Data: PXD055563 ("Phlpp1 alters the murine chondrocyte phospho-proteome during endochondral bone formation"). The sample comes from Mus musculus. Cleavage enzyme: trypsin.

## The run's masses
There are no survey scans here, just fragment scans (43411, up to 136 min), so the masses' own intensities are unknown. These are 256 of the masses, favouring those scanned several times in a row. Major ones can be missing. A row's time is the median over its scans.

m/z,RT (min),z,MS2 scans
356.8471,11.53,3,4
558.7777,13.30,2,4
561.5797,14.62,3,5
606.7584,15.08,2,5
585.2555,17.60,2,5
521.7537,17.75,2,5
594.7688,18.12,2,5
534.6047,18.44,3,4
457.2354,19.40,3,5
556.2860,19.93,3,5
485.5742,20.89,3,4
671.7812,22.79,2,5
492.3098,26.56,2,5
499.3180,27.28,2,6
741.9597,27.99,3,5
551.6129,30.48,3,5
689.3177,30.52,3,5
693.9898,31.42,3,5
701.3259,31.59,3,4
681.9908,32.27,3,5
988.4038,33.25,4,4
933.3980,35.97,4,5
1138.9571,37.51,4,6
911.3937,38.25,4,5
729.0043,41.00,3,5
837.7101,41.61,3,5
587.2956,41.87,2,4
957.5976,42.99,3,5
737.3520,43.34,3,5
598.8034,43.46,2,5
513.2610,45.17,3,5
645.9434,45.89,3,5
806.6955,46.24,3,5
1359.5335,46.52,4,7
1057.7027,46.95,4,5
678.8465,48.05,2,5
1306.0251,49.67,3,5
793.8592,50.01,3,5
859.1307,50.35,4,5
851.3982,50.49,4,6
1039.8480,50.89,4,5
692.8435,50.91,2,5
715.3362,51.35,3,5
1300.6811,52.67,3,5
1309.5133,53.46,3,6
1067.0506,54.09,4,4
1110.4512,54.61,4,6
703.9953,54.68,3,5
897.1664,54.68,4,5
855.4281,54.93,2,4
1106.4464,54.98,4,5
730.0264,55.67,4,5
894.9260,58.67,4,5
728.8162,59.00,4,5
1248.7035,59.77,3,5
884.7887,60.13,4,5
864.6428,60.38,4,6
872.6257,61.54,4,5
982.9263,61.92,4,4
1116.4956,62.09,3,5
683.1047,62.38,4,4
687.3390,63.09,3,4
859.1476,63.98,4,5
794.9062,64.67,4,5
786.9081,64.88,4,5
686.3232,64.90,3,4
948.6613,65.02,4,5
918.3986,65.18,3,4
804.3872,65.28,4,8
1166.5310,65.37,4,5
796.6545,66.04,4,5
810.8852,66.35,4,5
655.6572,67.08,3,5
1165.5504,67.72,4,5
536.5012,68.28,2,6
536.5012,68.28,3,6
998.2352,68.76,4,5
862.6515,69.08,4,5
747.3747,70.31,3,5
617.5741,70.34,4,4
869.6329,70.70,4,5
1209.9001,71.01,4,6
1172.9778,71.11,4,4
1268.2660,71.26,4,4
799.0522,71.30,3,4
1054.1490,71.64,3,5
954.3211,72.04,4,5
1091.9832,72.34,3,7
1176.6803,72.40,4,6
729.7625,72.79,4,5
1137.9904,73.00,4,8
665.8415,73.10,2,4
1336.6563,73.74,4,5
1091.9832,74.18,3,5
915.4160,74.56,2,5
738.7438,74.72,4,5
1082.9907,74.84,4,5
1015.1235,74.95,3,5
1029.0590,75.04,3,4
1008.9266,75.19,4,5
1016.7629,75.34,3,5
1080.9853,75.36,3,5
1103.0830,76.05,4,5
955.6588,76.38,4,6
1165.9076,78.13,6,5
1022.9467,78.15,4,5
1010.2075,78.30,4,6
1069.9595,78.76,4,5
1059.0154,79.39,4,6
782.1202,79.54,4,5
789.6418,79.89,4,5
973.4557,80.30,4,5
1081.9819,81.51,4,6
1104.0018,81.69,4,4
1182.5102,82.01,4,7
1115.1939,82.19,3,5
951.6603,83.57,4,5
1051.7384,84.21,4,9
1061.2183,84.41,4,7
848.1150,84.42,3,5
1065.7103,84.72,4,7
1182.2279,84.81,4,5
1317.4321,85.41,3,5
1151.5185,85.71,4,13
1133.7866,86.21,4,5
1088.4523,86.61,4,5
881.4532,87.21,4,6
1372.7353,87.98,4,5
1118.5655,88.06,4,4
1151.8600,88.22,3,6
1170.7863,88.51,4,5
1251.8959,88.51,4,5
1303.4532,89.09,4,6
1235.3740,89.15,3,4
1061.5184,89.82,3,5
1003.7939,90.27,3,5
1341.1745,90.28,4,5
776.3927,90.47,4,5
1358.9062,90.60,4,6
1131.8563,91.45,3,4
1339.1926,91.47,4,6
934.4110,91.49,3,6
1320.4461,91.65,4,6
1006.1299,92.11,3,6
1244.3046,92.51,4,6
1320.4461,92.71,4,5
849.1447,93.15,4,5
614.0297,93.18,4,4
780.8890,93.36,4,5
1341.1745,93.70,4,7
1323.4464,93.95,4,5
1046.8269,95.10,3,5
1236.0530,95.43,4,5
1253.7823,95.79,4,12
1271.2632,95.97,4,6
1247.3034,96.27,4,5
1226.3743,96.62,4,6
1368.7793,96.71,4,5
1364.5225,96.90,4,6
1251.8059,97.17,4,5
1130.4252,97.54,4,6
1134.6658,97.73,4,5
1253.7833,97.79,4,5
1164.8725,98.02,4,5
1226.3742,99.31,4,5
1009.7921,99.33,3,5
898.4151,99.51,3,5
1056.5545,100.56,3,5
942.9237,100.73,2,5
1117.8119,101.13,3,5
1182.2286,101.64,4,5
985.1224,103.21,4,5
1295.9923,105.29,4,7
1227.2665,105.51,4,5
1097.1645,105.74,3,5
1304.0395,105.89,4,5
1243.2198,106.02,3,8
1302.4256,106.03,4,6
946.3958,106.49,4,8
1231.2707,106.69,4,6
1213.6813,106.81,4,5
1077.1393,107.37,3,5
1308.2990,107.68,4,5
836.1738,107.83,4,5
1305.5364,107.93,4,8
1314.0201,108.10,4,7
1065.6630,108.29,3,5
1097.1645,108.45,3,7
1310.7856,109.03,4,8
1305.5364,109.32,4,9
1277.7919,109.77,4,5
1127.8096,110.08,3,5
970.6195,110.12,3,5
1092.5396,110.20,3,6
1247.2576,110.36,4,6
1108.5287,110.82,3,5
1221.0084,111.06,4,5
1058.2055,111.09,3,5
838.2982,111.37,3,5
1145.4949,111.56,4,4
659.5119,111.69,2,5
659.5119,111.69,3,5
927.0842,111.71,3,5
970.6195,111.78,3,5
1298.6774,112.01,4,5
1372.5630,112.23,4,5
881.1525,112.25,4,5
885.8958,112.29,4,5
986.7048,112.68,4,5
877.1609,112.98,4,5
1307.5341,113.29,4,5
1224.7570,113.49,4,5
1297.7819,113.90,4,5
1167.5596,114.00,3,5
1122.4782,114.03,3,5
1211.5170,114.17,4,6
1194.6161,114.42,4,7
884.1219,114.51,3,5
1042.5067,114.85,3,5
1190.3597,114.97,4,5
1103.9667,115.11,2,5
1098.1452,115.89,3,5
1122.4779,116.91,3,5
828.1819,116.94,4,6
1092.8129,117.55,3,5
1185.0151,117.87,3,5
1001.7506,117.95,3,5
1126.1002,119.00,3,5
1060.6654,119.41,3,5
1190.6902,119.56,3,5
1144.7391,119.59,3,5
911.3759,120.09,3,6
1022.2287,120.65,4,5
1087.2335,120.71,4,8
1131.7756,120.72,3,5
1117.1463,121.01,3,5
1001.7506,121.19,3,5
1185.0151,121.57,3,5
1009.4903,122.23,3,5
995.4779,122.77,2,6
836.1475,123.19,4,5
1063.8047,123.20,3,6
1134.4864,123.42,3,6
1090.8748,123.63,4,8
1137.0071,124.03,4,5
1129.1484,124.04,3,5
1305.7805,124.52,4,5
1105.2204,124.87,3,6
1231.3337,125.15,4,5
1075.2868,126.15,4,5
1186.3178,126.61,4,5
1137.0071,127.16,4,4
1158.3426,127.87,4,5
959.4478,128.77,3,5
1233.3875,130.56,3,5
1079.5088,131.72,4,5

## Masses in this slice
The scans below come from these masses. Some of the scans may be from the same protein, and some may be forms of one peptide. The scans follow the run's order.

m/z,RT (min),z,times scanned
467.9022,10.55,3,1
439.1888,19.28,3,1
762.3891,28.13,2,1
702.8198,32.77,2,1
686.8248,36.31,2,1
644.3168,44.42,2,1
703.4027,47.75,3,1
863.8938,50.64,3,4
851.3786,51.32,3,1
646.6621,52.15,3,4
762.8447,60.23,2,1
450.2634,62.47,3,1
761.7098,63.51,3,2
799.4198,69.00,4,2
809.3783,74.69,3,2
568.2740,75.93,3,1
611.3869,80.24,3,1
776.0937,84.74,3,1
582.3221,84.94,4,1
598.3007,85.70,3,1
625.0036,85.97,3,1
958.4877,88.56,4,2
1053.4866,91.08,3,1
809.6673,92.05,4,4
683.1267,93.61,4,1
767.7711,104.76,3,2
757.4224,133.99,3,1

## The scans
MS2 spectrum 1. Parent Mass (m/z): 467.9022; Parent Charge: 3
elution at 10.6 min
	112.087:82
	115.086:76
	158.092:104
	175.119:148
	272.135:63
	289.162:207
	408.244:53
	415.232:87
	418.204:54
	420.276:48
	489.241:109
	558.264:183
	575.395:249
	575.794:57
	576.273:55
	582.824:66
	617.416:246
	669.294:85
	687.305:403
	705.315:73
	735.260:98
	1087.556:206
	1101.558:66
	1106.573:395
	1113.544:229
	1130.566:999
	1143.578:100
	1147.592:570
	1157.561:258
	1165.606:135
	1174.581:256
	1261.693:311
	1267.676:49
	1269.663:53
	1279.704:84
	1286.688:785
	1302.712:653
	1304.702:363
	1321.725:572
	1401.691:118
Leading candidate: (tmtpro)-RRES(ph)AEGGR
ID confidence: 99%
Ion assignments: 175.119 -> y1; 289.162 -> y3; 418.204 -> y4; 489.241 -> y5; 617.416 -> b2; 1113.544 -> b6; 158.092 -> y1-NH3; 272.135 -> y3-NH3; 558.264 -> y6-H3PO4; 687.305 -> y7-H3PO4; 408.244 -> b4-H3PO4^2; 1401.691 -> p; 112.087 -> imm(R-NH3)

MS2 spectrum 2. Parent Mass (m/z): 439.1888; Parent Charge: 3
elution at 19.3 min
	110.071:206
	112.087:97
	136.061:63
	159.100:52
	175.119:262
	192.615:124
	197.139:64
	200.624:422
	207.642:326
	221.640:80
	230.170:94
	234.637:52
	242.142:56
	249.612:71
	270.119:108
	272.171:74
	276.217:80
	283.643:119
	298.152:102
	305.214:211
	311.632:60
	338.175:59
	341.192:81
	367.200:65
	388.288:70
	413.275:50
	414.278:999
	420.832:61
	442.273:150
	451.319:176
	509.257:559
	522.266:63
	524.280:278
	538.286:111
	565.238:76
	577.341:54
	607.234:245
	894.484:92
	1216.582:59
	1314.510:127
Leading candidate: unassigned

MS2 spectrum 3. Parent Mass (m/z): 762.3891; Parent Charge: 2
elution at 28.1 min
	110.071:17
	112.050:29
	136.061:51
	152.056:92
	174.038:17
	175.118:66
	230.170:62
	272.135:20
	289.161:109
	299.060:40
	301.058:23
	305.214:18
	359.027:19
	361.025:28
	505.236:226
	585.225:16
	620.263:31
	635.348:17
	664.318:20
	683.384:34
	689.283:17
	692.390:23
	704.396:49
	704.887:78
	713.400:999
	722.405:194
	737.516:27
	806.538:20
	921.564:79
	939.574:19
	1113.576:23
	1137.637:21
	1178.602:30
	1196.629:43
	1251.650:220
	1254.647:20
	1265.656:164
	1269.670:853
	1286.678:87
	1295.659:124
Leading candidate: (tmtpro)-K(tmtpro)S(ph)DSENR
ID confidence: 99%
Ion assignments: 175.118 -> y1; 289.161 -> y2; 505.236 -> y4; 620.263 -> y5; 737.516 -> b1; 272.135 -> y2-NH3; 689.283 -> y6-H3PO4; 806.538 -> b2-H3PO4; 921.564 -> b3-H3PO4; 1137.637 -> b5-H3PO4; 713.400 -> p-H3PO4^2; 305.214 -> tag ion

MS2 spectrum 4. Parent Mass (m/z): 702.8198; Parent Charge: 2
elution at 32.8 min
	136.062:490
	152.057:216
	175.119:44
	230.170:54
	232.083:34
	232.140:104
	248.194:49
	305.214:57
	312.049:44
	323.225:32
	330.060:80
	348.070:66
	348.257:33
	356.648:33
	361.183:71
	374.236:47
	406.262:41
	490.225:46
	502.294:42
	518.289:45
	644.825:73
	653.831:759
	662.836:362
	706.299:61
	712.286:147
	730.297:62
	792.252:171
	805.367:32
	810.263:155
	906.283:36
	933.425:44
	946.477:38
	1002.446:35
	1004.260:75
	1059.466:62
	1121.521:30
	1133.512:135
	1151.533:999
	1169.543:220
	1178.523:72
Leading candidate: (tmtpro)-S(ph)QVSEEEGR
ID confidence: 99%
Ion assignments: 175.119 -> y1; 232.140 -> y2; 361.183 -> y3; 490.225 -> y4; 706.299 -> y6; 805.367 -> y7; 933.425 -> y8; 502.294 -> b2-H3PO4; 946.477 -> b6-H3PO4; 653.831 -> p-H3PO4^2; 305.214 -> tag ion

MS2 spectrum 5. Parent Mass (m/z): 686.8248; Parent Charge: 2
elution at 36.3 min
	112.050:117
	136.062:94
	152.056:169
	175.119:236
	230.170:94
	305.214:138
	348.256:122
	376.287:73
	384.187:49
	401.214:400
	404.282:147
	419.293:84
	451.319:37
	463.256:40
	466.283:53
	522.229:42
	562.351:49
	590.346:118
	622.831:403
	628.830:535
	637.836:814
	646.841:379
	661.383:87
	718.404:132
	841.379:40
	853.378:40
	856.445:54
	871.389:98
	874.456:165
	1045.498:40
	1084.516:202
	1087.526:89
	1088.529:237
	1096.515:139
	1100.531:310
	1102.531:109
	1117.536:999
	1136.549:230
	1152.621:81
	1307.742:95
Leading candidate: (tmtpro)-TPSSS(ph)QPER
ID confidence: 45%
Also possible: (tmtpro)-TPSS(ph)SQPER - 35%; (tmtpro)-T(ph)PSSSQPER - 5%
Ion assignments, assuming the first: 175.119 -> y1; 401.214 -> y3; 590.346 -> b3; 384.187 -> y3-NH3; 874.456 -> b6-H3PO4; 562.351 -> a3; 637.836 -> p-H3PO4^2; 305.214 -> tag ion

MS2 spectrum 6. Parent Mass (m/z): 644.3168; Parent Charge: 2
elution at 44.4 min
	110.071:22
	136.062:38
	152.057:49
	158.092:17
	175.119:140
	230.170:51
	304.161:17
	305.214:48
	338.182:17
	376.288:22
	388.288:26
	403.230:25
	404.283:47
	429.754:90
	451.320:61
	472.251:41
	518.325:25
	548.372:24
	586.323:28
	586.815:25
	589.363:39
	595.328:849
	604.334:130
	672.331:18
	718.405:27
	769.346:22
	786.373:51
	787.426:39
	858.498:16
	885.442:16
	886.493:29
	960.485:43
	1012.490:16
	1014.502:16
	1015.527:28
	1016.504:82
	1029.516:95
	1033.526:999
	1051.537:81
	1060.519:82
Leading candidate: (tmtpro)-VNAES(ph)VER
ID confidence: 99%
Ion assignments: 175.119 -> y1; 304.161 -> y2; 403.230 -> y3; 404.283 -> b1; 518.325 -> b2; 589.363 -> b3; 718.405 -> b4; 158.092 -> y1-NH3; 472.251 -> y4-H3PO4; 672.331 -> y6-H3PO4; 786.373 -> y7-H3PO4; 787.426 -> b5-H3PO4; 886.493 -> b6-H3PO4; 376.288 -> a1; 595.328 -> p-H3PO4^2; 305.214 -> tag ion

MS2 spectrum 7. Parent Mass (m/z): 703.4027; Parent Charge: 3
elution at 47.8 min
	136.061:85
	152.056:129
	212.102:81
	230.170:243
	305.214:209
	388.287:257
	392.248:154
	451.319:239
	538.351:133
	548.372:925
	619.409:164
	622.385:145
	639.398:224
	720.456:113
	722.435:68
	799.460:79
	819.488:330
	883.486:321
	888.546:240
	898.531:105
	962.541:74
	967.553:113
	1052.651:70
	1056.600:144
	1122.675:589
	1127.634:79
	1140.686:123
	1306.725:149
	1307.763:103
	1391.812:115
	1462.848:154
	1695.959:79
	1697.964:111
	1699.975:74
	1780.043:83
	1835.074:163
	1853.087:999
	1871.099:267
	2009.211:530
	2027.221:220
Leading candidate: (tmtpro)-STQK(tmtpro)S(ph)PATAPK(tmtpro)
ID confidence: 85%
Also possible: (tmtpro)-ST(ph)QK(tmtpro)SPATAPK(tmtpro) - 10%
Ion assignments, assuming the first: 451.319 -> y1; 548.372 -> y2; 619.409 -> y3; 720.456 -> y4; 888.546 -> y6; 392.248 -> b1; 1122.675 -> b5-H3PO4; 1391.812 -> b8-H3PO4; 1462.848 -> b9-H3PO4; 305.214 -> tag ion

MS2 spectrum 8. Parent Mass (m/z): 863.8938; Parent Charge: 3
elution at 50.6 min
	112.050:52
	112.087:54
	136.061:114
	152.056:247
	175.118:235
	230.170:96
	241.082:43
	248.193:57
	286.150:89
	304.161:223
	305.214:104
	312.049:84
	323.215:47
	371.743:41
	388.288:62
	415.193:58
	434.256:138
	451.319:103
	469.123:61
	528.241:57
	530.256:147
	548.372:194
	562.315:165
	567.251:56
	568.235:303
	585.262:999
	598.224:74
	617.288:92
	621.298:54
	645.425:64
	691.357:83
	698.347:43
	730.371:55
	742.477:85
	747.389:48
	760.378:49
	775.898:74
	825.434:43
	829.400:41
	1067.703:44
Leading candidate: no confident match

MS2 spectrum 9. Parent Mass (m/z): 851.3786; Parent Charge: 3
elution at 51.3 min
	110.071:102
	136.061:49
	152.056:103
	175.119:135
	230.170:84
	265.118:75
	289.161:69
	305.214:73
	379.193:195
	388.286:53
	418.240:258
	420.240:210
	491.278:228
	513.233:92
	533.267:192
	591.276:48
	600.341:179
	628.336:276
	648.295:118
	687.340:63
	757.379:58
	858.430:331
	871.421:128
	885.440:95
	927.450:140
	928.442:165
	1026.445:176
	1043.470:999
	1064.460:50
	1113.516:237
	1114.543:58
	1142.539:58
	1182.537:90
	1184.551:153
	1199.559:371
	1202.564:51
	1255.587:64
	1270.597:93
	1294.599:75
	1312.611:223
Leading candidate: (tmtpro)-DAHENGDVGAAGES(ph)PLDDTAAR
ID confidence: 99%
Ion assignments: 175.119 -> y1; 418.240 -> y4; 533.267 -> y5; 648.295 -> y6; 858.430 -> y8; 420.240 -> b1; 491.278 -> b2; 628.336 -> b3; 757.379 -> b4; 379.193 -> b4^2; 871.421 -> b5; 928.442 -> b6; 1043.470 -> b7; 1142.539 -> b8; 1199.559 -> b9; 1270.597 -> b10; 927.450 -> y9-H3PO4; 1113.516 -> y11-H3PO4; 1184.551 -> y12-H3PO4; 1255.587 -> y13-H3PO4; 1312.611 -> y14-H3PO4; 1026.445 -> b7-NH3; 513.233 -> b7-H2O^2; 1182.537 -> b9-NH3; 591.276 -> b9-H2O^2; 600.341 -> a3; 1114.543 -> a8; 110.071 -> imm(H); 305.214 -> tag ion

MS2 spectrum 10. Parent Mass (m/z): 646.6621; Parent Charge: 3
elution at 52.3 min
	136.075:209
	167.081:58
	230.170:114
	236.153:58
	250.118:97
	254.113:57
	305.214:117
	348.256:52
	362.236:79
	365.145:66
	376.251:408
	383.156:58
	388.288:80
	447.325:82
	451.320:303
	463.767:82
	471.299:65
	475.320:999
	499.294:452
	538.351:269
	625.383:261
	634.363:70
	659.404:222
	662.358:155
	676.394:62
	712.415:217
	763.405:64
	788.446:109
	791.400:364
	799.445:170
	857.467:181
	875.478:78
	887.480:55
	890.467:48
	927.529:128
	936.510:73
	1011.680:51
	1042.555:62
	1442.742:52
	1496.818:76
Leading candidate: (tmtpro)-AVPSESPS(ph)SSSSK(tmtpro)
ID confidence: 60%
Also possible: (tmtpro)-AVPSES(ph)PSSSSSK(tmtpro) - 35%
Ion assignments, assuming the first: 451.320 -> y1; 538.351 -> y2; 625.383 -> y3; 712.415 -> y4; 799.445 -> y5; 376.251 -> b1; 475.320 -> b2; 659.404 -> b4; 788.446 -> b5; 875.478 -> b6; 857.467 -> b6-H2O; 348.256 -> a1; 447.325 -> a2; 305.214 -> tag ion

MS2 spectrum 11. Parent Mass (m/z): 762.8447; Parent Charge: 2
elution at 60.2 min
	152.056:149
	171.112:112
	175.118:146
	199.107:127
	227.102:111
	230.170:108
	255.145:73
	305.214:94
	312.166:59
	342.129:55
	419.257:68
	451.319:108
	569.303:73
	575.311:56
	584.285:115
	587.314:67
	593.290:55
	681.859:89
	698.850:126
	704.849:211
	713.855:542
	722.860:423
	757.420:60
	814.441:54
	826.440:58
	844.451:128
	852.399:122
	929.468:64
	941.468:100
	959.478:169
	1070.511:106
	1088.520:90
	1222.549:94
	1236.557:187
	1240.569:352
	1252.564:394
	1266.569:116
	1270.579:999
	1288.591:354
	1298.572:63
Leading candidate: (tmtpro)-NSS(ph)WYSSGPR
ID confidence: 65%
Also possible: (tmtpro)-NS(ph)SWYSSGPR - 25%
Ion assignments, assuming the first: 175.118 -> y1; 852.399 -> y7; 419.257 -> b1; 255.145 -> y2-NH3; 312.166 -> y3-NH3; 575.311 -> b3-H3PO4; 713.855 -> p-H3PO4^2; 305.214 -> tag ion

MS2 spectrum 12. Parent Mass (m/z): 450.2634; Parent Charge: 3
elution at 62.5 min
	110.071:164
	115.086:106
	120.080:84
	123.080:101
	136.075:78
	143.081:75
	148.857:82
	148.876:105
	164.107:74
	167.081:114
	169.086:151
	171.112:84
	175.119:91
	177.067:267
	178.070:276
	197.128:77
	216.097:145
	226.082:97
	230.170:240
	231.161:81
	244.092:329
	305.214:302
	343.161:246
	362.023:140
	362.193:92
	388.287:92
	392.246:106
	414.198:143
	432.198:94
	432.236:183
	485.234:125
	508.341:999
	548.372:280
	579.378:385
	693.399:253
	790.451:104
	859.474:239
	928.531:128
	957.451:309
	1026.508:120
Leading candidate: NEVAALTAAGK(tmtpro)
ID confidence: 99%
Ion assignments: 508.341 -> y2; 579.378 -> y3; 244.092 -> b2; 343.161 -> b3; 414.198 -> b4; 485.234 -> b5; 226.082 -> b2-H2O; 216.097 -> a2; 305.214 -> tag ion

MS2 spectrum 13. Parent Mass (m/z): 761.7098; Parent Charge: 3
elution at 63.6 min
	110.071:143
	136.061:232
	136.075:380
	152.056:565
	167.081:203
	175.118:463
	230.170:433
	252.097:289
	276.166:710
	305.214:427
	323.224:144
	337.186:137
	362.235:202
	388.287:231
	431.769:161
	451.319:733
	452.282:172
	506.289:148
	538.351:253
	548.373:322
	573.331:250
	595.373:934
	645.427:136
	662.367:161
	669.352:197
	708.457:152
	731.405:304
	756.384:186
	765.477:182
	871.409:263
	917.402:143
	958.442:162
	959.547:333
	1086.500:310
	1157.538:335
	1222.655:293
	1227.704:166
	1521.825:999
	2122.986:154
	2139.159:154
Leading candidate: (tmtpro)-NSYSN(deam)S(ph)QAPSPGLGSK(tmtpro)
ID confidence: 90%
Ion assignments: 451.319 -> y1; 538.351 -> y2; 595.373 -> y3; 708.457 -> y4; 765.477 -> y5; 431.769 -> y6^2; 506.289 -> b2; 669.352 -> b3; 756.384 -> b4; 871.409 -> b5; 1227.704 -> y10-H2O; 136.075 -> imm(Y); 305.214 -> tag ion

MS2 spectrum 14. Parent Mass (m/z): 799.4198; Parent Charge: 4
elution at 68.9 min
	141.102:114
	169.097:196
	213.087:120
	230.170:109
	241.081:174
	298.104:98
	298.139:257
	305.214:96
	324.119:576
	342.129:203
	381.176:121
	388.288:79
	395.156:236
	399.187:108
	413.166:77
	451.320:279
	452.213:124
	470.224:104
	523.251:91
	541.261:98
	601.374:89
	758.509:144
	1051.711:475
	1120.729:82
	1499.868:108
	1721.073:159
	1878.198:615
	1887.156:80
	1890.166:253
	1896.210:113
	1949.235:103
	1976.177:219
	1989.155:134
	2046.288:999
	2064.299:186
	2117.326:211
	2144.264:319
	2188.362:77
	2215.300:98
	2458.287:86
Leading candidate: (ac)-S(ph)ETAPAETAAPAPVEK(tmtpro)S(ph)PAK(tmtpro)K(tmtpro)
ID confidence: 75%
Also possible: (ac)-SET(ph)APAETAAPAPVEK(tmtpro)S(ph)PAK(tmtpro)K(tmtpro) - 20%; (ac)-SETAPAET(ph)AAPAPVEK(tmtpro)S(ph)PAK(tmtpro)K(tmtpro) - 5%
Ion assignments, assuming the first: 451.320 -> y1; 1051.711 -> y4; 1976.177 -> y9; 2144.264 -> y11; 2215.300 -> y12; 1120.729 -> y5-H3PO4; 1878.198 -> y9-H3PO4; 1949.235 -> y10-H3PO4; 2046.288 -> y11-H3PO4; 2117.326 -> y12-H3PO4; 2188.362 -> y13-H3PO4; 241.081 -> b2-H3PO4; 342.129 -> b3-H3PO4; 413.166 -> b4-H3PO4; 141.102 -> int. AP-CO; 169.097 -> int. AP; 298.139 -> int. PAE; 399.187 -> int. ETAP; 470.224 -> int. PAETA; 541.261 -> int. PAETAA; 305.214 -> tag ion

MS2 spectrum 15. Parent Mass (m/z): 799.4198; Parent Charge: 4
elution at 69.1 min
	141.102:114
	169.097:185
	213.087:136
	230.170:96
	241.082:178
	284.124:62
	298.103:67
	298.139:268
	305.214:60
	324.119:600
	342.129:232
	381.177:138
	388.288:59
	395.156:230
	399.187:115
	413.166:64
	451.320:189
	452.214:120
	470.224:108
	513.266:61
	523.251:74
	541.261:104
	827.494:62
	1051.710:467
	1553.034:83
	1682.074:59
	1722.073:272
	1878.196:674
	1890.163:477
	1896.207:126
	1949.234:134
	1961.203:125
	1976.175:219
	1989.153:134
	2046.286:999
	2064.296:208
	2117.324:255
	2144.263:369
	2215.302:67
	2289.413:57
Leading candidate: (ac)-S(ph)ETAPAETAAPAPVEK(tmtpro)S(ph)PAK(tmtpro)K(tmtpro)
ID confidence: 75%
Also possible: (ac)-SET(ph)APAETAAPAPVEK(tmtpro)S(ph)PAK(tmtpro)K(tmtpro) - 20%
Ion assignments, assuming the first: 451.320 -> y1; 1051.710 -> y4; 1976.175 -> y9; 2144.263 -> y11; 2215.302 -> y12; 1553.034 -> y6-H3PO4; 1682.074 -> y7-H3PO4; 1878.196 -> y9-H3PO4; 1949.234 -> y10-H3PO4; 2046.286 -> y11-H3PO4; 2117.324 -> y12-H3PO4; 2289.413 -> y14-H3PO4; 241.082 -> b2-H3PO4; 342.129 -> b3-H3PO4; 413.166 -> b4-H3PO4; 141.102 -> int. AP-CO; 169.097 -> int. AP; 298.139 -> int. PAE; 399.187 -> int. ETAP; 470.224 -> int. PAETA; 541.261 -> int. PAETAA; 305.214 -> tag ion

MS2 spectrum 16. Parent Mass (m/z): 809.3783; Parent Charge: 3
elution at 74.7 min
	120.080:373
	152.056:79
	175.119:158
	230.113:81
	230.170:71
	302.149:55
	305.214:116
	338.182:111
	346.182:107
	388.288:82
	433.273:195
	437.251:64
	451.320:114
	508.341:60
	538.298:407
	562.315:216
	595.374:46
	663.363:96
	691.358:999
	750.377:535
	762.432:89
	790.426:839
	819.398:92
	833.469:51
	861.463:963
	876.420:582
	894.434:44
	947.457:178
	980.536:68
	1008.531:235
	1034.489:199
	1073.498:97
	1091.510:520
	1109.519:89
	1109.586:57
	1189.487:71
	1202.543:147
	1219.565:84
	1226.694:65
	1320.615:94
Leading candidate: (tmtpro)-QEEVAFTQGSAGS(ph)PDTVYR
ID confidence: 99%
Ion assignments: 175.119 -> y1; 338.182 -> y2; 437.251 -> y3; 538.298 -> y4; 750.377 -> y6; 1189.487 -> y11; 433.273 -> b1; 562.315 -> b2; 691.358 -> b3; 790.426 -> b4; 861.463 -> b5; 1008.531 -> b6; 1109.586 -> b7; 819.398 -> y7-H3PO4; 876.420 -> y8-H3PO4; 947.457 -> y9-H3PO4; 1034.489 -> y10-H3PO4; 1091.510 -> y11-H3PO4; 1219.565 -> y12-H3PO4; 1320.615 -> y13-H3PO4; 663.363 -> a3; 762.432 -> a4; 833.469 -> a5; 980.536 -> a6; 230.113 -> int. TQ; 120.080 -> imm(F); 305.214 -> tag ion

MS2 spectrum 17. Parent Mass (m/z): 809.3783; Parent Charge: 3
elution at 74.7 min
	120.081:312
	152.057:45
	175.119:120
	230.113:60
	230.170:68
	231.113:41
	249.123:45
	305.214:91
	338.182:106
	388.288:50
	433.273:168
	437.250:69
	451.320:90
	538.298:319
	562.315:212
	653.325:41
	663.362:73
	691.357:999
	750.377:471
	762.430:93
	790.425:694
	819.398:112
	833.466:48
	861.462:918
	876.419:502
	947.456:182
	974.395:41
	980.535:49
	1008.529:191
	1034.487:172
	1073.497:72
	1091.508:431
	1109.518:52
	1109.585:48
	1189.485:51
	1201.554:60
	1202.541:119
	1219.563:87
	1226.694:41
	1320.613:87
The same precursor as scan 16 and at about the same time. Recurring here: that scan's b6, b7, y1, y2, y3, y4, y6 and y11.
Leading candidate: (tmtpro)-QEEVAFTQGSAGS(ph)PDTVYR
ID confidence: 99%
Ion assignments: 175.119 -> y1; 338.182 -> y2; 437.250 -> y3; 538.298 -> y4; 653.325 -> y5; 750.377 -> y6; 974.395 -> y8; 1189.485 -> y11; 433.273 -> b1; 562.315 -> b2; 691.357 -> b3; 790.425 -> b4; 861.462 -> b5; 1008.529 -> b6; 1109.585 -> b7; 819.398 -> y7-H3PO4; 876.419 -> y8-H3PO4; 947.456 -> y9-H3PO4; 1034.487 -> y10-H3PO4; 1091.508 -> y11-H3PO4; 1219.563 -> y12-H3PO4; 1320.613 -> y13-H3PO4; 663.362 -> a3; 762.430 -> a4; 833.466 -> a5; 980.535 -> a6; 230.113 -> int. TQ; 231.113 -> int. FT-H2O; 249.123 -> int. FT; 120.081 -> imm(F); 305.214 -> tag ion

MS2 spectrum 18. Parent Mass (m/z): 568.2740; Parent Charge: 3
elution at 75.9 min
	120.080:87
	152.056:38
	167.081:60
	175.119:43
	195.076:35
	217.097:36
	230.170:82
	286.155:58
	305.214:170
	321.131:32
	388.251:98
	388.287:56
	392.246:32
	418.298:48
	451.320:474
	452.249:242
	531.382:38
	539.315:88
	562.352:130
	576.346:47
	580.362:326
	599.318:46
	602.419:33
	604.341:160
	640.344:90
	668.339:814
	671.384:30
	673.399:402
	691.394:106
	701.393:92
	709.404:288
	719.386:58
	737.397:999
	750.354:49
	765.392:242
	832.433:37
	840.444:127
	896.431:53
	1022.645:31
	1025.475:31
Leading candidate: (tmtpro)-M(ox)FS(ph)PMEEK(tmtpro)
ID confidence: 99%
Ion assignments: 451.320 -> y1; 580.362 -> y2; 709.404 -> y3; 840.444 -> y4; 452.249 -> b1; 599.318 -> b2; 562.352 -> y2-H2O; 691.394 -> y3-H2O; 668.339 -> b3-H3PO4; 765.392 -> b4-H3PO4; 896.431 -> b5-H3PO4; 1025.475 -> b6-H3PO4; 120.080 -> imm(F); 305.214 -> tag ion

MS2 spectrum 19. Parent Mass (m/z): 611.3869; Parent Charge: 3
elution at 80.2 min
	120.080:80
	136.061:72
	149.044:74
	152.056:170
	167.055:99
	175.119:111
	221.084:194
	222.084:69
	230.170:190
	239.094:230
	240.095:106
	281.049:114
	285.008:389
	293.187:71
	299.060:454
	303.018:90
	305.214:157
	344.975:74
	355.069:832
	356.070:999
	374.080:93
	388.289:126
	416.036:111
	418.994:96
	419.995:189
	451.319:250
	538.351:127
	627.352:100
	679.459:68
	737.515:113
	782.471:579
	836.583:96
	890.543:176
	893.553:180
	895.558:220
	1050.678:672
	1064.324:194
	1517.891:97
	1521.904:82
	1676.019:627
Leading candidate: (tmtpro)-K(tmtpro)VVDPFSK(tmtpro)
ID confidence: 99%
Ion assignments: 451.319 -> y1; 538.351 -> y2; 782.471 -> y4; 737.515 -> b1; 836.583 -> b2; 1050.678 -> b4; 120.080 -> imm(F); 305.214 -> tag ion

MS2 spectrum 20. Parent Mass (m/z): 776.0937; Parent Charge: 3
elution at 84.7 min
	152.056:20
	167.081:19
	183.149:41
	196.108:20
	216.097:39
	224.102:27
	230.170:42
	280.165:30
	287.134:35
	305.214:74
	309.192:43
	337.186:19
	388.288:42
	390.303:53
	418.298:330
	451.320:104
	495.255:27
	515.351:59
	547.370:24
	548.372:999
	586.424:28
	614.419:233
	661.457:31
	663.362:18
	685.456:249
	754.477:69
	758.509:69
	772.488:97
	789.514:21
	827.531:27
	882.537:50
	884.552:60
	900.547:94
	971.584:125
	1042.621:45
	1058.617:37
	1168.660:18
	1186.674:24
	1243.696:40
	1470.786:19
Leading candidate: (tmtpro)-LPVASQASQGTGS(ph)PIPK(tmtpro)
ID confidence: 98%
Ion assignments: 451.320 -> y1; 548.372 -> y2; 661.457 -> y3; 758.509 -> y4; 418.298 -> b1; 515.351 -> b2; 614.419 -> b3; 685.456 -> b4; 772.488 -> b5; 900.547 -> b6; 971.584 -> b7; 1058.617 -> b8; 1186.674 -> b9; 1243.696 -> b10; 827.531 -> y5-H3PO4; 884.552 -> y6-H3PO4; 1042.621 -> y8-H3PO4; 754.477 -> b5-H2O; 882.537 -> b6-H2O; 1168.660 -> b9-H2O; 1470.786 -> b13-H3PO4; 390.303 -> a1; 586.424 -> a3; 216.097 -> int. SQ; 287.134 -> int. ASQ; 305.214 -> tag ion

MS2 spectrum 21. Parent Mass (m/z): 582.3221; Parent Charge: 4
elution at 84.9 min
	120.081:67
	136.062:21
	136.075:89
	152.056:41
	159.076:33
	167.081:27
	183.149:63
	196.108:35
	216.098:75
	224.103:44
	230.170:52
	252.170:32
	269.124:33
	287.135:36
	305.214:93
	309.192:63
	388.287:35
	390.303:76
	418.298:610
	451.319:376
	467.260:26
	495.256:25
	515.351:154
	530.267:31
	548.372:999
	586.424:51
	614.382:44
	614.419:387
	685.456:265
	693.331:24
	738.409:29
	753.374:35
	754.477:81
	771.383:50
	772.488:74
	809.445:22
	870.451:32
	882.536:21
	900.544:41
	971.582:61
The same neutral mass as scan 20, in a different charge state and at about the same time. Shared peaks include that scan's b2, b3, b4, b5, b6, b7, y1 and y2.
Leading candidate: (tmtpro)-LPVASQASQGTGS(ph)PIPK(tmtpro)
ID confidence: 85%
Also possible: (tmtpro)-LPVASQAS(ph)QGTGSPIPK(tmtpro) - 5%; (tmtpro)-LPVASQASQGT(ph)GSPIPK(tmtpro) - 5%
Ion assignments, assuming the first: 451.319 -> y1; 548.372 -> y2; 418.298 -> b1; 515.351 -> b2; 614.419 -> b3; 685.456 -> b4; 772.488 -> b5; 900.544 -> b6; 971.582 -> b7; 754.477 -> b5-H2O; 882.536 -> b6-H2O; 390.303 -> a1; 586.424 -> a3; 159.076 -> int. AS; 216.098 -> int. SQ; 269.124 -> int. ASQ-H2O; 287.135 -> int. ASQ; 305.214 -> tag ion

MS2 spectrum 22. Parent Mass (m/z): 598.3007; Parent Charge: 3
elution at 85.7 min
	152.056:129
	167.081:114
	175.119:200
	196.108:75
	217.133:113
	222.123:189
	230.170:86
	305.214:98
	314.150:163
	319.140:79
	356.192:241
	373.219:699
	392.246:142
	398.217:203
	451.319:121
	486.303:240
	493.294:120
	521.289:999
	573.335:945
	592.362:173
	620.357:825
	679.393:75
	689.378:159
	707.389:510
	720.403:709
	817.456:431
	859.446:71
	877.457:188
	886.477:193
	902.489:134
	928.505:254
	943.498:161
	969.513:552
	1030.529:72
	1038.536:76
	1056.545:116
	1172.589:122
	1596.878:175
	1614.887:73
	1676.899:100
Leading candidate: (tmtpro)-SEVSTS(ph)PFSIPTR isolated at M+1
ID confidence: 98%
Ion assignments: 175.119 -> y1; 373.219 -> y3; 486.303 -> y4; 573.335 -> y5; 720.403 -> y6; 817.456 -> y7; 392.246 -> b1; 521.289 -> b2; 620.357 -> b3; 707.389 -> b4; 356.192 -> y3-NH3; 886.477 -> y8-H3PO4; 689.378 -> b4-H2O; 877.457 -> b6-H3PO4; 493.294 -> a2; 592.362 -> a3; 679.393 -> a4; 305.214 -> tag ion

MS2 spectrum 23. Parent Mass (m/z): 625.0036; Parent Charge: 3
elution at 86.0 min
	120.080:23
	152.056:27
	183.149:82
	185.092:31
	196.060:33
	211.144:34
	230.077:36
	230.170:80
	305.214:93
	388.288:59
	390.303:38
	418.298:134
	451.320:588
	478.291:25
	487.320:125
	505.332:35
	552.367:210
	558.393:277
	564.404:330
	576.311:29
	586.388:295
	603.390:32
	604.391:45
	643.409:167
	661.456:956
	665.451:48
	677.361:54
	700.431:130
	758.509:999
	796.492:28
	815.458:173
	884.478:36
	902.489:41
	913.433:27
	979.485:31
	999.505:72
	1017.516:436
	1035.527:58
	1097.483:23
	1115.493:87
Leading candidate: (tmtpro)-LS(ph)VGGDSDPPLK(tmtpro)
ID confidence: 99%
Ion assignments: 451.320 -> y1; 564.404 -> y2; 661.456 -> y3; 758.509 -> y4; 418.298 -> b1; 913.433 -> b6; 1115.493 -> b8; 487.320 -> b2-H3PO4; 586.388 -> b3-H3PO4; 643.409 -> b4-H3PO4; 700.431 -> b5-H3PO4; 815.458 -> b6-H3PO4; 902.489 -> b7-H3PO4; 1017.516 -> b8-H3PO4; 1097.483 -> b8-H2O; 390.303 -> a1; 183.149 -> int. PL-CO; 211.144 -> int. PL; 230.077 -> int. GGD; 305.214 -> tag ion

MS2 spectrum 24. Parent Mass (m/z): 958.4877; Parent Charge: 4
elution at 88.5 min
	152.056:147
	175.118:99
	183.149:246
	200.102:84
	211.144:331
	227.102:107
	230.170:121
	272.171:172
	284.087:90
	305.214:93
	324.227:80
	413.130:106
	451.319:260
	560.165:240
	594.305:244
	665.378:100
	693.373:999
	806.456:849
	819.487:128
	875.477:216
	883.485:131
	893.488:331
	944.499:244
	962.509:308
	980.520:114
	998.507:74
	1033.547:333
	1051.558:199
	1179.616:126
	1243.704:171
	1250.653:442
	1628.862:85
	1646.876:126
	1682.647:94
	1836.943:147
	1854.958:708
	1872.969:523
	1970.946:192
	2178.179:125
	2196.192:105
Leading candidate: (tmtpro)-DSSVLSSAQAASEPLLPEGS(ph)GPSSSQTATK(tmtpro)PR
ID confidence: 20%
Also possible: (tmtpro)-DSSVLSSAQAASEPLLPEGSGPSSS(ph)QTATK(tmtpro)PR - 15%; (tmtpro)-DSSVLSSAQAASEPLLPEGSGPS(ph)SSQTATK(tmtpro)PR - 15%; (tmtpro)-DSSVLSSAQAASEPLLPEGSGPSS(ph)SQTATK(tmtpro)PR - 15%
Ion assignments, assuming the first: 175.118 -> y1; 272.171 -> y2; 1970.946 -> y16; 594.305 -> b3; 693.373 -> b4; 806.456 -> b5; 893.488 -> b6; 980.520 -> b7; 1051.558 -> b8; 1179.616 -> b9; 1250.653 -> b10; 1646.876 -> y14-H3PO4; 1872.969 -> y16-H3PO4; 2196.192 -> y19-H3PO4; 875.477 -> b6-H2O; 962.509 -> b7-H2O; 1033.547 -> b8-H2O; 665.378 -> a4; 183.149 -> int. PL-CO; 200.102 -> int. AQ; 211.144 -> int. PL; 227.102 -> int. EP; 324.227 -> int. PLL; 305.214 -> tag ion

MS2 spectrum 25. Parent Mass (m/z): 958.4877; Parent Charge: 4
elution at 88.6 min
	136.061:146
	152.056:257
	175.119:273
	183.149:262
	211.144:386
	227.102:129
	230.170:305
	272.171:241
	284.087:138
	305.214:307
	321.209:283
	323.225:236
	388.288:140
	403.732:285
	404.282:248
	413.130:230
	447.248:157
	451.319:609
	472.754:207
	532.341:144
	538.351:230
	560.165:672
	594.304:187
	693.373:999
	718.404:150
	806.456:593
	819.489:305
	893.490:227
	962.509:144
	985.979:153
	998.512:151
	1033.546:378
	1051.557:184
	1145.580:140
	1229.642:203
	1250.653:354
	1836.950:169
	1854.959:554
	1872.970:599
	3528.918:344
Leading candidate: (tmtpro)-DSSVLSSAQAASEPLLPEGSGPS(ph)SSQTATK(tmtpro)PR
ID confidence: 15%
Also possible: (tmtpro)-DSSVLSSAQAASEPLLPEGSGPSSS(ph)QTATK(tmtpro)PR - 15%; (tmtpro)-DSSVLSSAQAASEPLLPEGS(ph)GPSSSQTATK(tmtpro)PR - 15%; (tmtpro)-DSSVLSSAQAASEPLLPEGSGPSS(ph)SQTATK(tmtpro)PR - 15%
Ion assignments, assuming the first: 175.119 -> y1; 272.171 -> y2; 985.979 -> y16^2; 594.304 -> b3; 693.373 -> b4; 806.456 -> b5; 893.490 -> b6; 1051.557 -> b8; 1250.653 -> b10; 1872.970 -> y16-H3PO4; 962.509 -> b7-H2O; 1033.546 -> b8-H2O; 305.214 -> tag ion

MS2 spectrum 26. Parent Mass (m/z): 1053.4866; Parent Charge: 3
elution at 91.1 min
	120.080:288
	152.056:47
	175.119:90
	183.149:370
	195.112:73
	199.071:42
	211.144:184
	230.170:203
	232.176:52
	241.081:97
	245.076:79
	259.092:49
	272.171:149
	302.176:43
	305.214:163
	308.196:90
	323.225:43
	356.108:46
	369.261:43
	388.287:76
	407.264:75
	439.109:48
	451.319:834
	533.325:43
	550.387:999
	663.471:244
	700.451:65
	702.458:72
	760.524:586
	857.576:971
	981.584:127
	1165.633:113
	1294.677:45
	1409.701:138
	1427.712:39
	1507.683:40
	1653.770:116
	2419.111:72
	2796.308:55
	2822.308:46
Leading candidate: (tmtpro)-LDAQS(ph)LNLSQEDFDRYM(ox)SGQTSPR
ID confidence: 30%
Also possible: (tmtpro)-LDAQSLNLSQEDFDRYM(ox)SGQTS(ph)PR - 10%; (tmtpro)-LDAQSLNLSQEDFDRY(ph)M(ox)SGQTSPR - 5%
Ion assignments, assuming the first: 175.119 -> y1; 272.171 -> y2; 533.325 -> b2; 120.080 -> imm(F); 305.214 -> tag ion

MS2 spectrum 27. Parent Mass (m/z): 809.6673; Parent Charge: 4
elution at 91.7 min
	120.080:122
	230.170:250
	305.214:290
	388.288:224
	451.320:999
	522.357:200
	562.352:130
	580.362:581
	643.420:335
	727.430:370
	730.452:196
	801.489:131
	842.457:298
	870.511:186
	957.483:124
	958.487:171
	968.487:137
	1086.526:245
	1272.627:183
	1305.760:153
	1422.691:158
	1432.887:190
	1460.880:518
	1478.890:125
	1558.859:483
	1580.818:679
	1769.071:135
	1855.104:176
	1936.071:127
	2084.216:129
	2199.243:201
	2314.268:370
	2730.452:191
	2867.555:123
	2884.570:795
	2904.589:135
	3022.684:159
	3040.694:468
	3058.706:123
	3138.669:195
Leading candidate: (tmtpro)-RLSS(ph)AS(ph)TGK(tmtpro)PPLSVEDDFEK(tmtpro)
ID confidence: 35%
Also possible: (tmtpro)-RLS(ph)SAS(ph)TGK(tmtpro)PPLSVEDDFEK(tmtpro) - 35%; (tmtpro)-RLS(ph)SAST(ph)GK(tmtpro)PPLSVEDDFEK(tmtpro) - 10%; (tmtpro)-RLSS(ph)AST(ph)GK(tmtpro)PPLSVEDDFEK(tmtpro) - 10%
Ion assignments, assuming the first: 451.320 -> y1; 580.362 -> y2; 727.430 -> y3; 842.457 -> y4; 957.483 -> y5; 1086.526 -> y6; 1272.627 -> y8; 562.352 -> y2-H2O; 643.420 -> b3-H2O; 730.452 -> b4-H3PO4; 801.489 -> b5-H3PO4; 968.487 -> b6-H3PO4; 1558.859 -> b9-H3PO4; 120.080 -> imm(F); 305.214 -> tag ion

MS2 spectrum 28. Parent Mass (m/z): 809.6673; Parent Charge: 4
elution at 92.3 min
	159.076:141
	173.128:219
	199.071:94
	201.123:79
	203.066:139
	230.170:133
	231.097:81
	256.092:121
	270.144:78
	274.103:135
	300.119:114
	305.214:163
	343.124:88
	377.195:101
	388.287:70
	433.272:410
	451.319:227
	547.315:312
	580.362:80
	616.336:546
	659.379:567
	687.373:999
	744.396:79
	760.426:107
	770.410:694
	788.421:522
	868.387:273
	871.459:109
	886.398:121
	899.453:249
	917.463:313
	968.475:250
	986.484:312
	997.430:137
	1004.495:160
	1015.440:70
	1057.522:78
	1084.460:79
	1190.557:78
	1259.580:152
Leading candidate: (tmtpro)-RLSS(ph)AS(ph)TGK(tmtpro)PPLSVEDDFEK(tmtpro)
ID confidence: 10%
Also possible: (tmtpro)-RLS(ph)SAS(ph)TGK(tmtpro)PPLSVEDDFEK(tmtpro) - 10%; (tmtpro)-RLS(ph)SASTGK(tmtpro)PPLS(ph)VEDDFEK(tmtpro) - 10%; (tmtpro)-RLSS(ph)ASTGK(tmtpro)PPLS(ph)VEDDFEK(tmtpro) - 10%
Ion assignments, assuming the first: 451.319 -> y1; 580.362 -> y2; 899.453 -> b5; 968.475 -> b6-H3PO4; 917.463 -> b11-NH3^2; 305.214 -> tag ion

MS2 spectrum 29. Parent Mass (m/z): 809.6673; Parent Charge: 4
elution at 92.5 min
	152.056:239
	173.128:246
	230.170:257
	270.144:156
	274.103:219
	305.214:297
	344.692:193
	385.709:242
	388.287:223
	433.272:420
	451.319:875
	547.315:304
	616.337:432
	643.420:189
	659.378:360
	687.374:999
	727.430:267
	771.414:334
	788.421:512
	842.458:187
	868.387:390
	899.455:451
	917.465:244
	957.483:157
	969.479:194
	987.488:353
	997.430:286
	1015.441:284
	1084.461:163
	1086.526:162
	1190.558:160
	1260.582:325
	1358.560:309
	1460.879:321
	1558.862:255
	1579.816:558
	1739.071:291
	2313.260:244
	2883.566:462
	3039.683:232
Leading candidate: (tmtpro)-RLS(ph)SAST(ph)GK(tmtpro)PPLSVEDDFEK(tmtpro)
ID confidence: 20%
Also possible: (tmtpro)-RLS(ph)SAS(ph)TGK(tmtpro)PPLSVEDDFEK(tmtpro) - 20%; (tmtpro)-RLS(ph)S(ph)ASTGK(tmtpro)PPLSVEDDFEK(tmtpro) - 15%; (tmtpro)-RLSS(ph)AS(ph)TGK(tmtpro)PPLSVEDDFEK(tmtpro) - 10%
Ion assignments, assuming the first: 451.319 -> y1; 727.430 -> y3; 842.458 -> y4; 957.483 -> y5; 1086.526 -> y6; 1579.816 -> y11; 643.420 -> b3-H3PO4; 969.479 -> b6-NH3; 1558.862 -> b9-H3PO4; 917.465 -> b11-NH3^2; 305.214 -> tag ion

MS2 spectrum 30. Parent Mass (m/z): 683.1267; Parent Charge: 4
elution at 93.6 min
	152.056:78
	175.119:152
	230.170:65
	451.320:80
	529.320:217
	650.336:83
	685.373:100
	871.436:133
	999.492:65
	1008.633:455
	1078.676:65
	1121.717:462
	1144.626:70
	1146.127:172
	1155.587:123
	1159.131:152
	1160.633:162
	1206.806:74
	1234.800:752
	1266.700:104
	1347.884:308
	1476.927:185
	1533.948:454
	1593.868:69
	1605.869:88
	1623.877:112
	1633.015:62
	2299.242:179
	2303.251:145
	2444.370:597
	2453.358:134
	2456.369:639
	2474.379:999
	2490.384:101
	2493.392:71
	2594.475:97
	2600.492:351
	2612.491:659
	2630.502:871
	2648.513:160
Leading candidate: (tmtpro)-K(tmtpro)GVDLLLEGVQGESS(ph)PTRR
ID confidence: 70%
Also possible: (tmtpro)-K(tmtpro)GVDLLLEGVQGES(ph)SPTRR - 30%
Ion assignments, assuming the first: 175.119 -> y1; 529.320 -> y4; 1008.633 -> b4; 1121.717 -> b5; 1234.800 -> b6; 1347.884 -> b7; 1476.927 -> b8; 1533.948 -> b9; 1633.015 -> b10; 685.373 -> y6-H3PO4; 871.436 -> y8-H3PO4; 999.492 -> y9-H3PO4; 1155.587 -> y11-H3PO4; 1623.877 -> y15-H3PO4; 1206.806 -> a6

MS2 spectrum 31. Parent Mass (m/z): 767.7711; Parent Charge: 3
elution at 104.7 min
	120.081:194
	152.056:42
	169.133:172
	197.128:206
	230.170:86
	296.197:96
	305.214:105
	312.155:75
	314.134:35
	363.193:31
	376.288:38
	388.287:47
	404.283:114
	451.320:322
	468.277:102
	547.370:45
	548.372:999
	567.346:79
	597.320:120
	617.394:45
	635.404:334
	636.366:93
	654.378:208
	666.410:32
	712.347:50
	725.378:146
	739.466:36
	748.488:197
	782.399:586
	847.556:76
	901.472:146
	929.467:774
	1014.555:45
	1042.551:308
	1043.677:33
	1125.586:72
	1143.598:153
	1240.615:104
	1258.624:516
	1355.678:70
Leading candidate: (tmtpro)-YEQGFITDPVVLSPK(tmtpro)
ID confidence: 99%
Ion assignments: 451.320 -> y1; 548.372 -> y2; 635.404 -> y3; 748.488 -> y4; 847.556 -> y5; 1043.677 -> y7; 468.277 -> b1; 597.320 -> b2; 725.378 -> b3; 782.399 -> b4; 929.467 -> b5; 1042.551 -> b6; 1143.598 -> b7; 1258.624 -> b8; 1355.678 -> b9; 617.394 -> y3-H2O; 1125.586 -> b7-H2O; 1240.615 -> b8-H2O; 901.472 -> a5; 1014.555 -> a6; 169.133 -> int. PV-CO; 197.128 -> int. PV; 296.197 -> int. PVV; 312.155 -> int. DPV; 314.134 -> int. TDP; 120.081 -> imm(F); 305.214 -> tag ion

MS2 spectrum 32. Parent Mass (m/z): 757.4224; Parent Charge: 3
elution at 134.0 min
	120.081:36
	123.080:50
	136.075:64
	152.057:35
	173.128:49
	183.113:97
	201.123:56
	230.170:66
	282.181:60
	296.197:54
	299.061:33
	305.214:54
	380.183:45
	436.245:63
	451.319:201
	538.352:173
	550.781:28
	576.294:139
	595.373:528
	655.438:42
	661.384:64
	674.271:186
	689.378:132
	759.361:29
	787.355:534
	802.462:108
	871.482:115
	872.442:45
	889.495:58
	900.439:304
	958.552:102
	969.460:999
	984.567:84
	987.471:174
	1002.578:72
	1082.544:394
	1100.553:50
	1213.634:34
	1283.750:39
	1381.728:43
Leading candidate: (tmtpro)-SS(ph)DIISLLVSIYGSK(tmtpro)
ID confidence: 85%
Also possible: (tmtpro)-S(ph)SDIISLLVSIYGSK(tmtpro) - 15%
Ion assignments, assuming the first: 451.319 -> y1; 538.352 -> y2; 595.373 -> y3; 958.552 -> y6; 674.271 -> b3; 787.355 -> b4; 900.439 -> b5; 987.471 -> b6; 1100.553 -> b7; 1213.634 -> b8; 576.294 -> b3-H3PO4; 689.378 -> b4-H3PO4; 802.462 -> b5-H3PO4; 889.495 -> b6-H3PO4; 969.460 -> b6-H2O; 1002.578 -> b7-H3PO4; 1082.544 -> b7-H2O; 1381.728 -> b10-H2O; 759.361 -> a4; 872.442 -> a5; 173.128 -> int. IS-CO; 183.113 -> int. IS-H2O; 201.123 -> int. IS; 136.075 -> imm(Y); 305.214 -> tag ion

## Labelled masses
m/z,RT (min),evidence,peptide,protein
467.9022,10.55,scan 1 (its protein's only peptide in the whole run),(tmtpro)-RRES(ph)AEGGR,Ankrd11 (rests on one peptide)
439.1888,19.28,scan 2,unknown,-
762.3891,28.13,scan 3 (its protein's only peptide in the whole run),(tmtpro)-K(tmtpro)S(ph)DSENR,Ap3b1 (rests on one peptide)
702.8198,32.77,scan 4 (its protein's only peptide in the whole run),(tmtpro)-S(ph)QVSEEEGR,Epb41 (rests on one peptide)
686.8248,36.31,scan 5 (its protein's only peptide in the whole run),(tmtpro)-TPSSS(ph)QPER (site uncertain),Prpf3 (rests on one peptide)
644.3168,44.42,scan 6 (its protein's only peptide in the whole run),(tmtpro)-VNAES(ph)VER,Tnfrsf11b (rests on one peptide)
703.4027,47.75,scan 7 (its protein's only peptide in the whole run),(tmtpro)-STQK(tmtpro)S(ph)PATAPK(tmtpro) (site uncertain),Arhgap1 (rests on one peptide)
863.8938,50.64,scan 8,unknown,-
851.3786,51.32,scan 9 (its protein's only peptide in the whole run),(tmtpro)-DAHENGDVGAAGES(ph)PLDDTAAR,Gopc (rests on one peptide)
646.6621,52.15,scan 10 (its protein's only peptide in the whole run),(tmtpro)-AVPSESPS(ph)SSSSK(tmtpro) (site uncertain),Gtf2e2 (rests on one peptide)
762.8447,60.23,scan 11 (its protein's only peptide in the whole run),(tmtpro)-NSS(ph)WYSSGPR (site uncertain),Spats2 (rests on one peptide)
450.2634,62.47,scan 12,NEVAALTAAGK(tmtpro),Atp5f1c
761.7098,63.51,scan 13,(tmtpro)-NSYSN(deam)S(ph)QAPSPGLGSK(tmtpro),Aff4
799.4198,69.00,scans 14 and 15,(ac)-S(ph)ETAPAETAAPAPVEK(tmtpro)S(ph)PAK(tmtpro)K(tmtpro) (site uncertain),H1-5
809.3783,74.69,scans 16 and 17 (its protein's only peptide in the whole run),(tmtpro)-QEEVAFTQGSAGS(ph)PDTVYR,Zfp180 (rests on one peptide)
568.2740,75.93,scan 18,(tmtpro)-M(ox)FS(ph)PMEEK(tmtpro),Aff4
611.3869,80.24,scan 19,(tmtpro)-K(tmtpro)VVDPFSK(tmtpro),Rps3a
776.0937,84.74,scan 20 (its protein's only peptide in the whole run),(tmtpro)-LPVASQASQGTGS(ph)PIPK(tmtpro),Yeats2 (rests on one peptide)
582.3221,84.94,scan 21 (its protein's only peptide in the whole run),(tmtpro)-LPVASQASQGTGS(ph)PIPK(tmtpro) (site uncertain),Yeats2 (rests on one peptide)
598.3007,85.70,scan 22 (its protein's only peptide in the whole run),(tmtpro)-SEVSTS(ph)PFSIPTR isolated at M+1,Phip (rests on one peptide)
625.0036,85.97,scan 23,(tmtpro)-LS(ph)VGGDSDPPLK(tmtpro),Zc3h11a
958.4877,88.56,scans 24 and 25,(tmtpro)-DSSVLSSAQAASEPLLPEGS(ph)GPSSSQTATK(tmtpro)PR (only a guess),"Zc3h11a, if the peptide is right"
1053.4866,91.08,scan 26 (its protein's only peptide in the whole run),(tmtpro)-LDAQS(ph)LNLSQEDFDRYM(ox)SGQTSPR (only a guess),"Rabgef1, if the peptide is right (rests on one peptide)"
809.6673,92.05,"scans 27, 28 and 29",(tmtpro)-RLSS(ph)AS(ph)TGK(tmtpro)PPLSVEDDFEK(tmtpro) (site uncertain),Zc3h11a
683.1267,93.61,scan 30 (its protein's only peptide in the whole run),(tmtpro)-K(tmtpro)GVDLLLEGVQGESS(ph)PTRR (site uncertain),Rps6kc1 (rests on one peptide)
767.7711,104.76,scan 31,(tmtpro)-YEQGFITDPVVLSPK(tmtpro),Impdh2
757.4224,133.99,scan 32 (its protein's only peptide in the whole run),(tmtpro)-SS(ph)DIISLLVSIYGSK(tmtpro) (site uncertain),Anapc2 (rests on one peptide)

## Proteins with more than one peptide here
- Scans 13 and 18: 2 peptides of AF4/FMR2 family member 4 (Aff4, Q9ESC8). These scans cover residues 687-694 and 1031-1046 of its 1160 residues.
- Scans 23 and 27: 2 peptides of Zinc finger CCCH domain-containing protein 11A (Zc3h11a, Q6NZF1). These scans cover residues 288-299 and 738-757 of its 792 residues. Scans 24, 25, 28 and 29 may belong here too.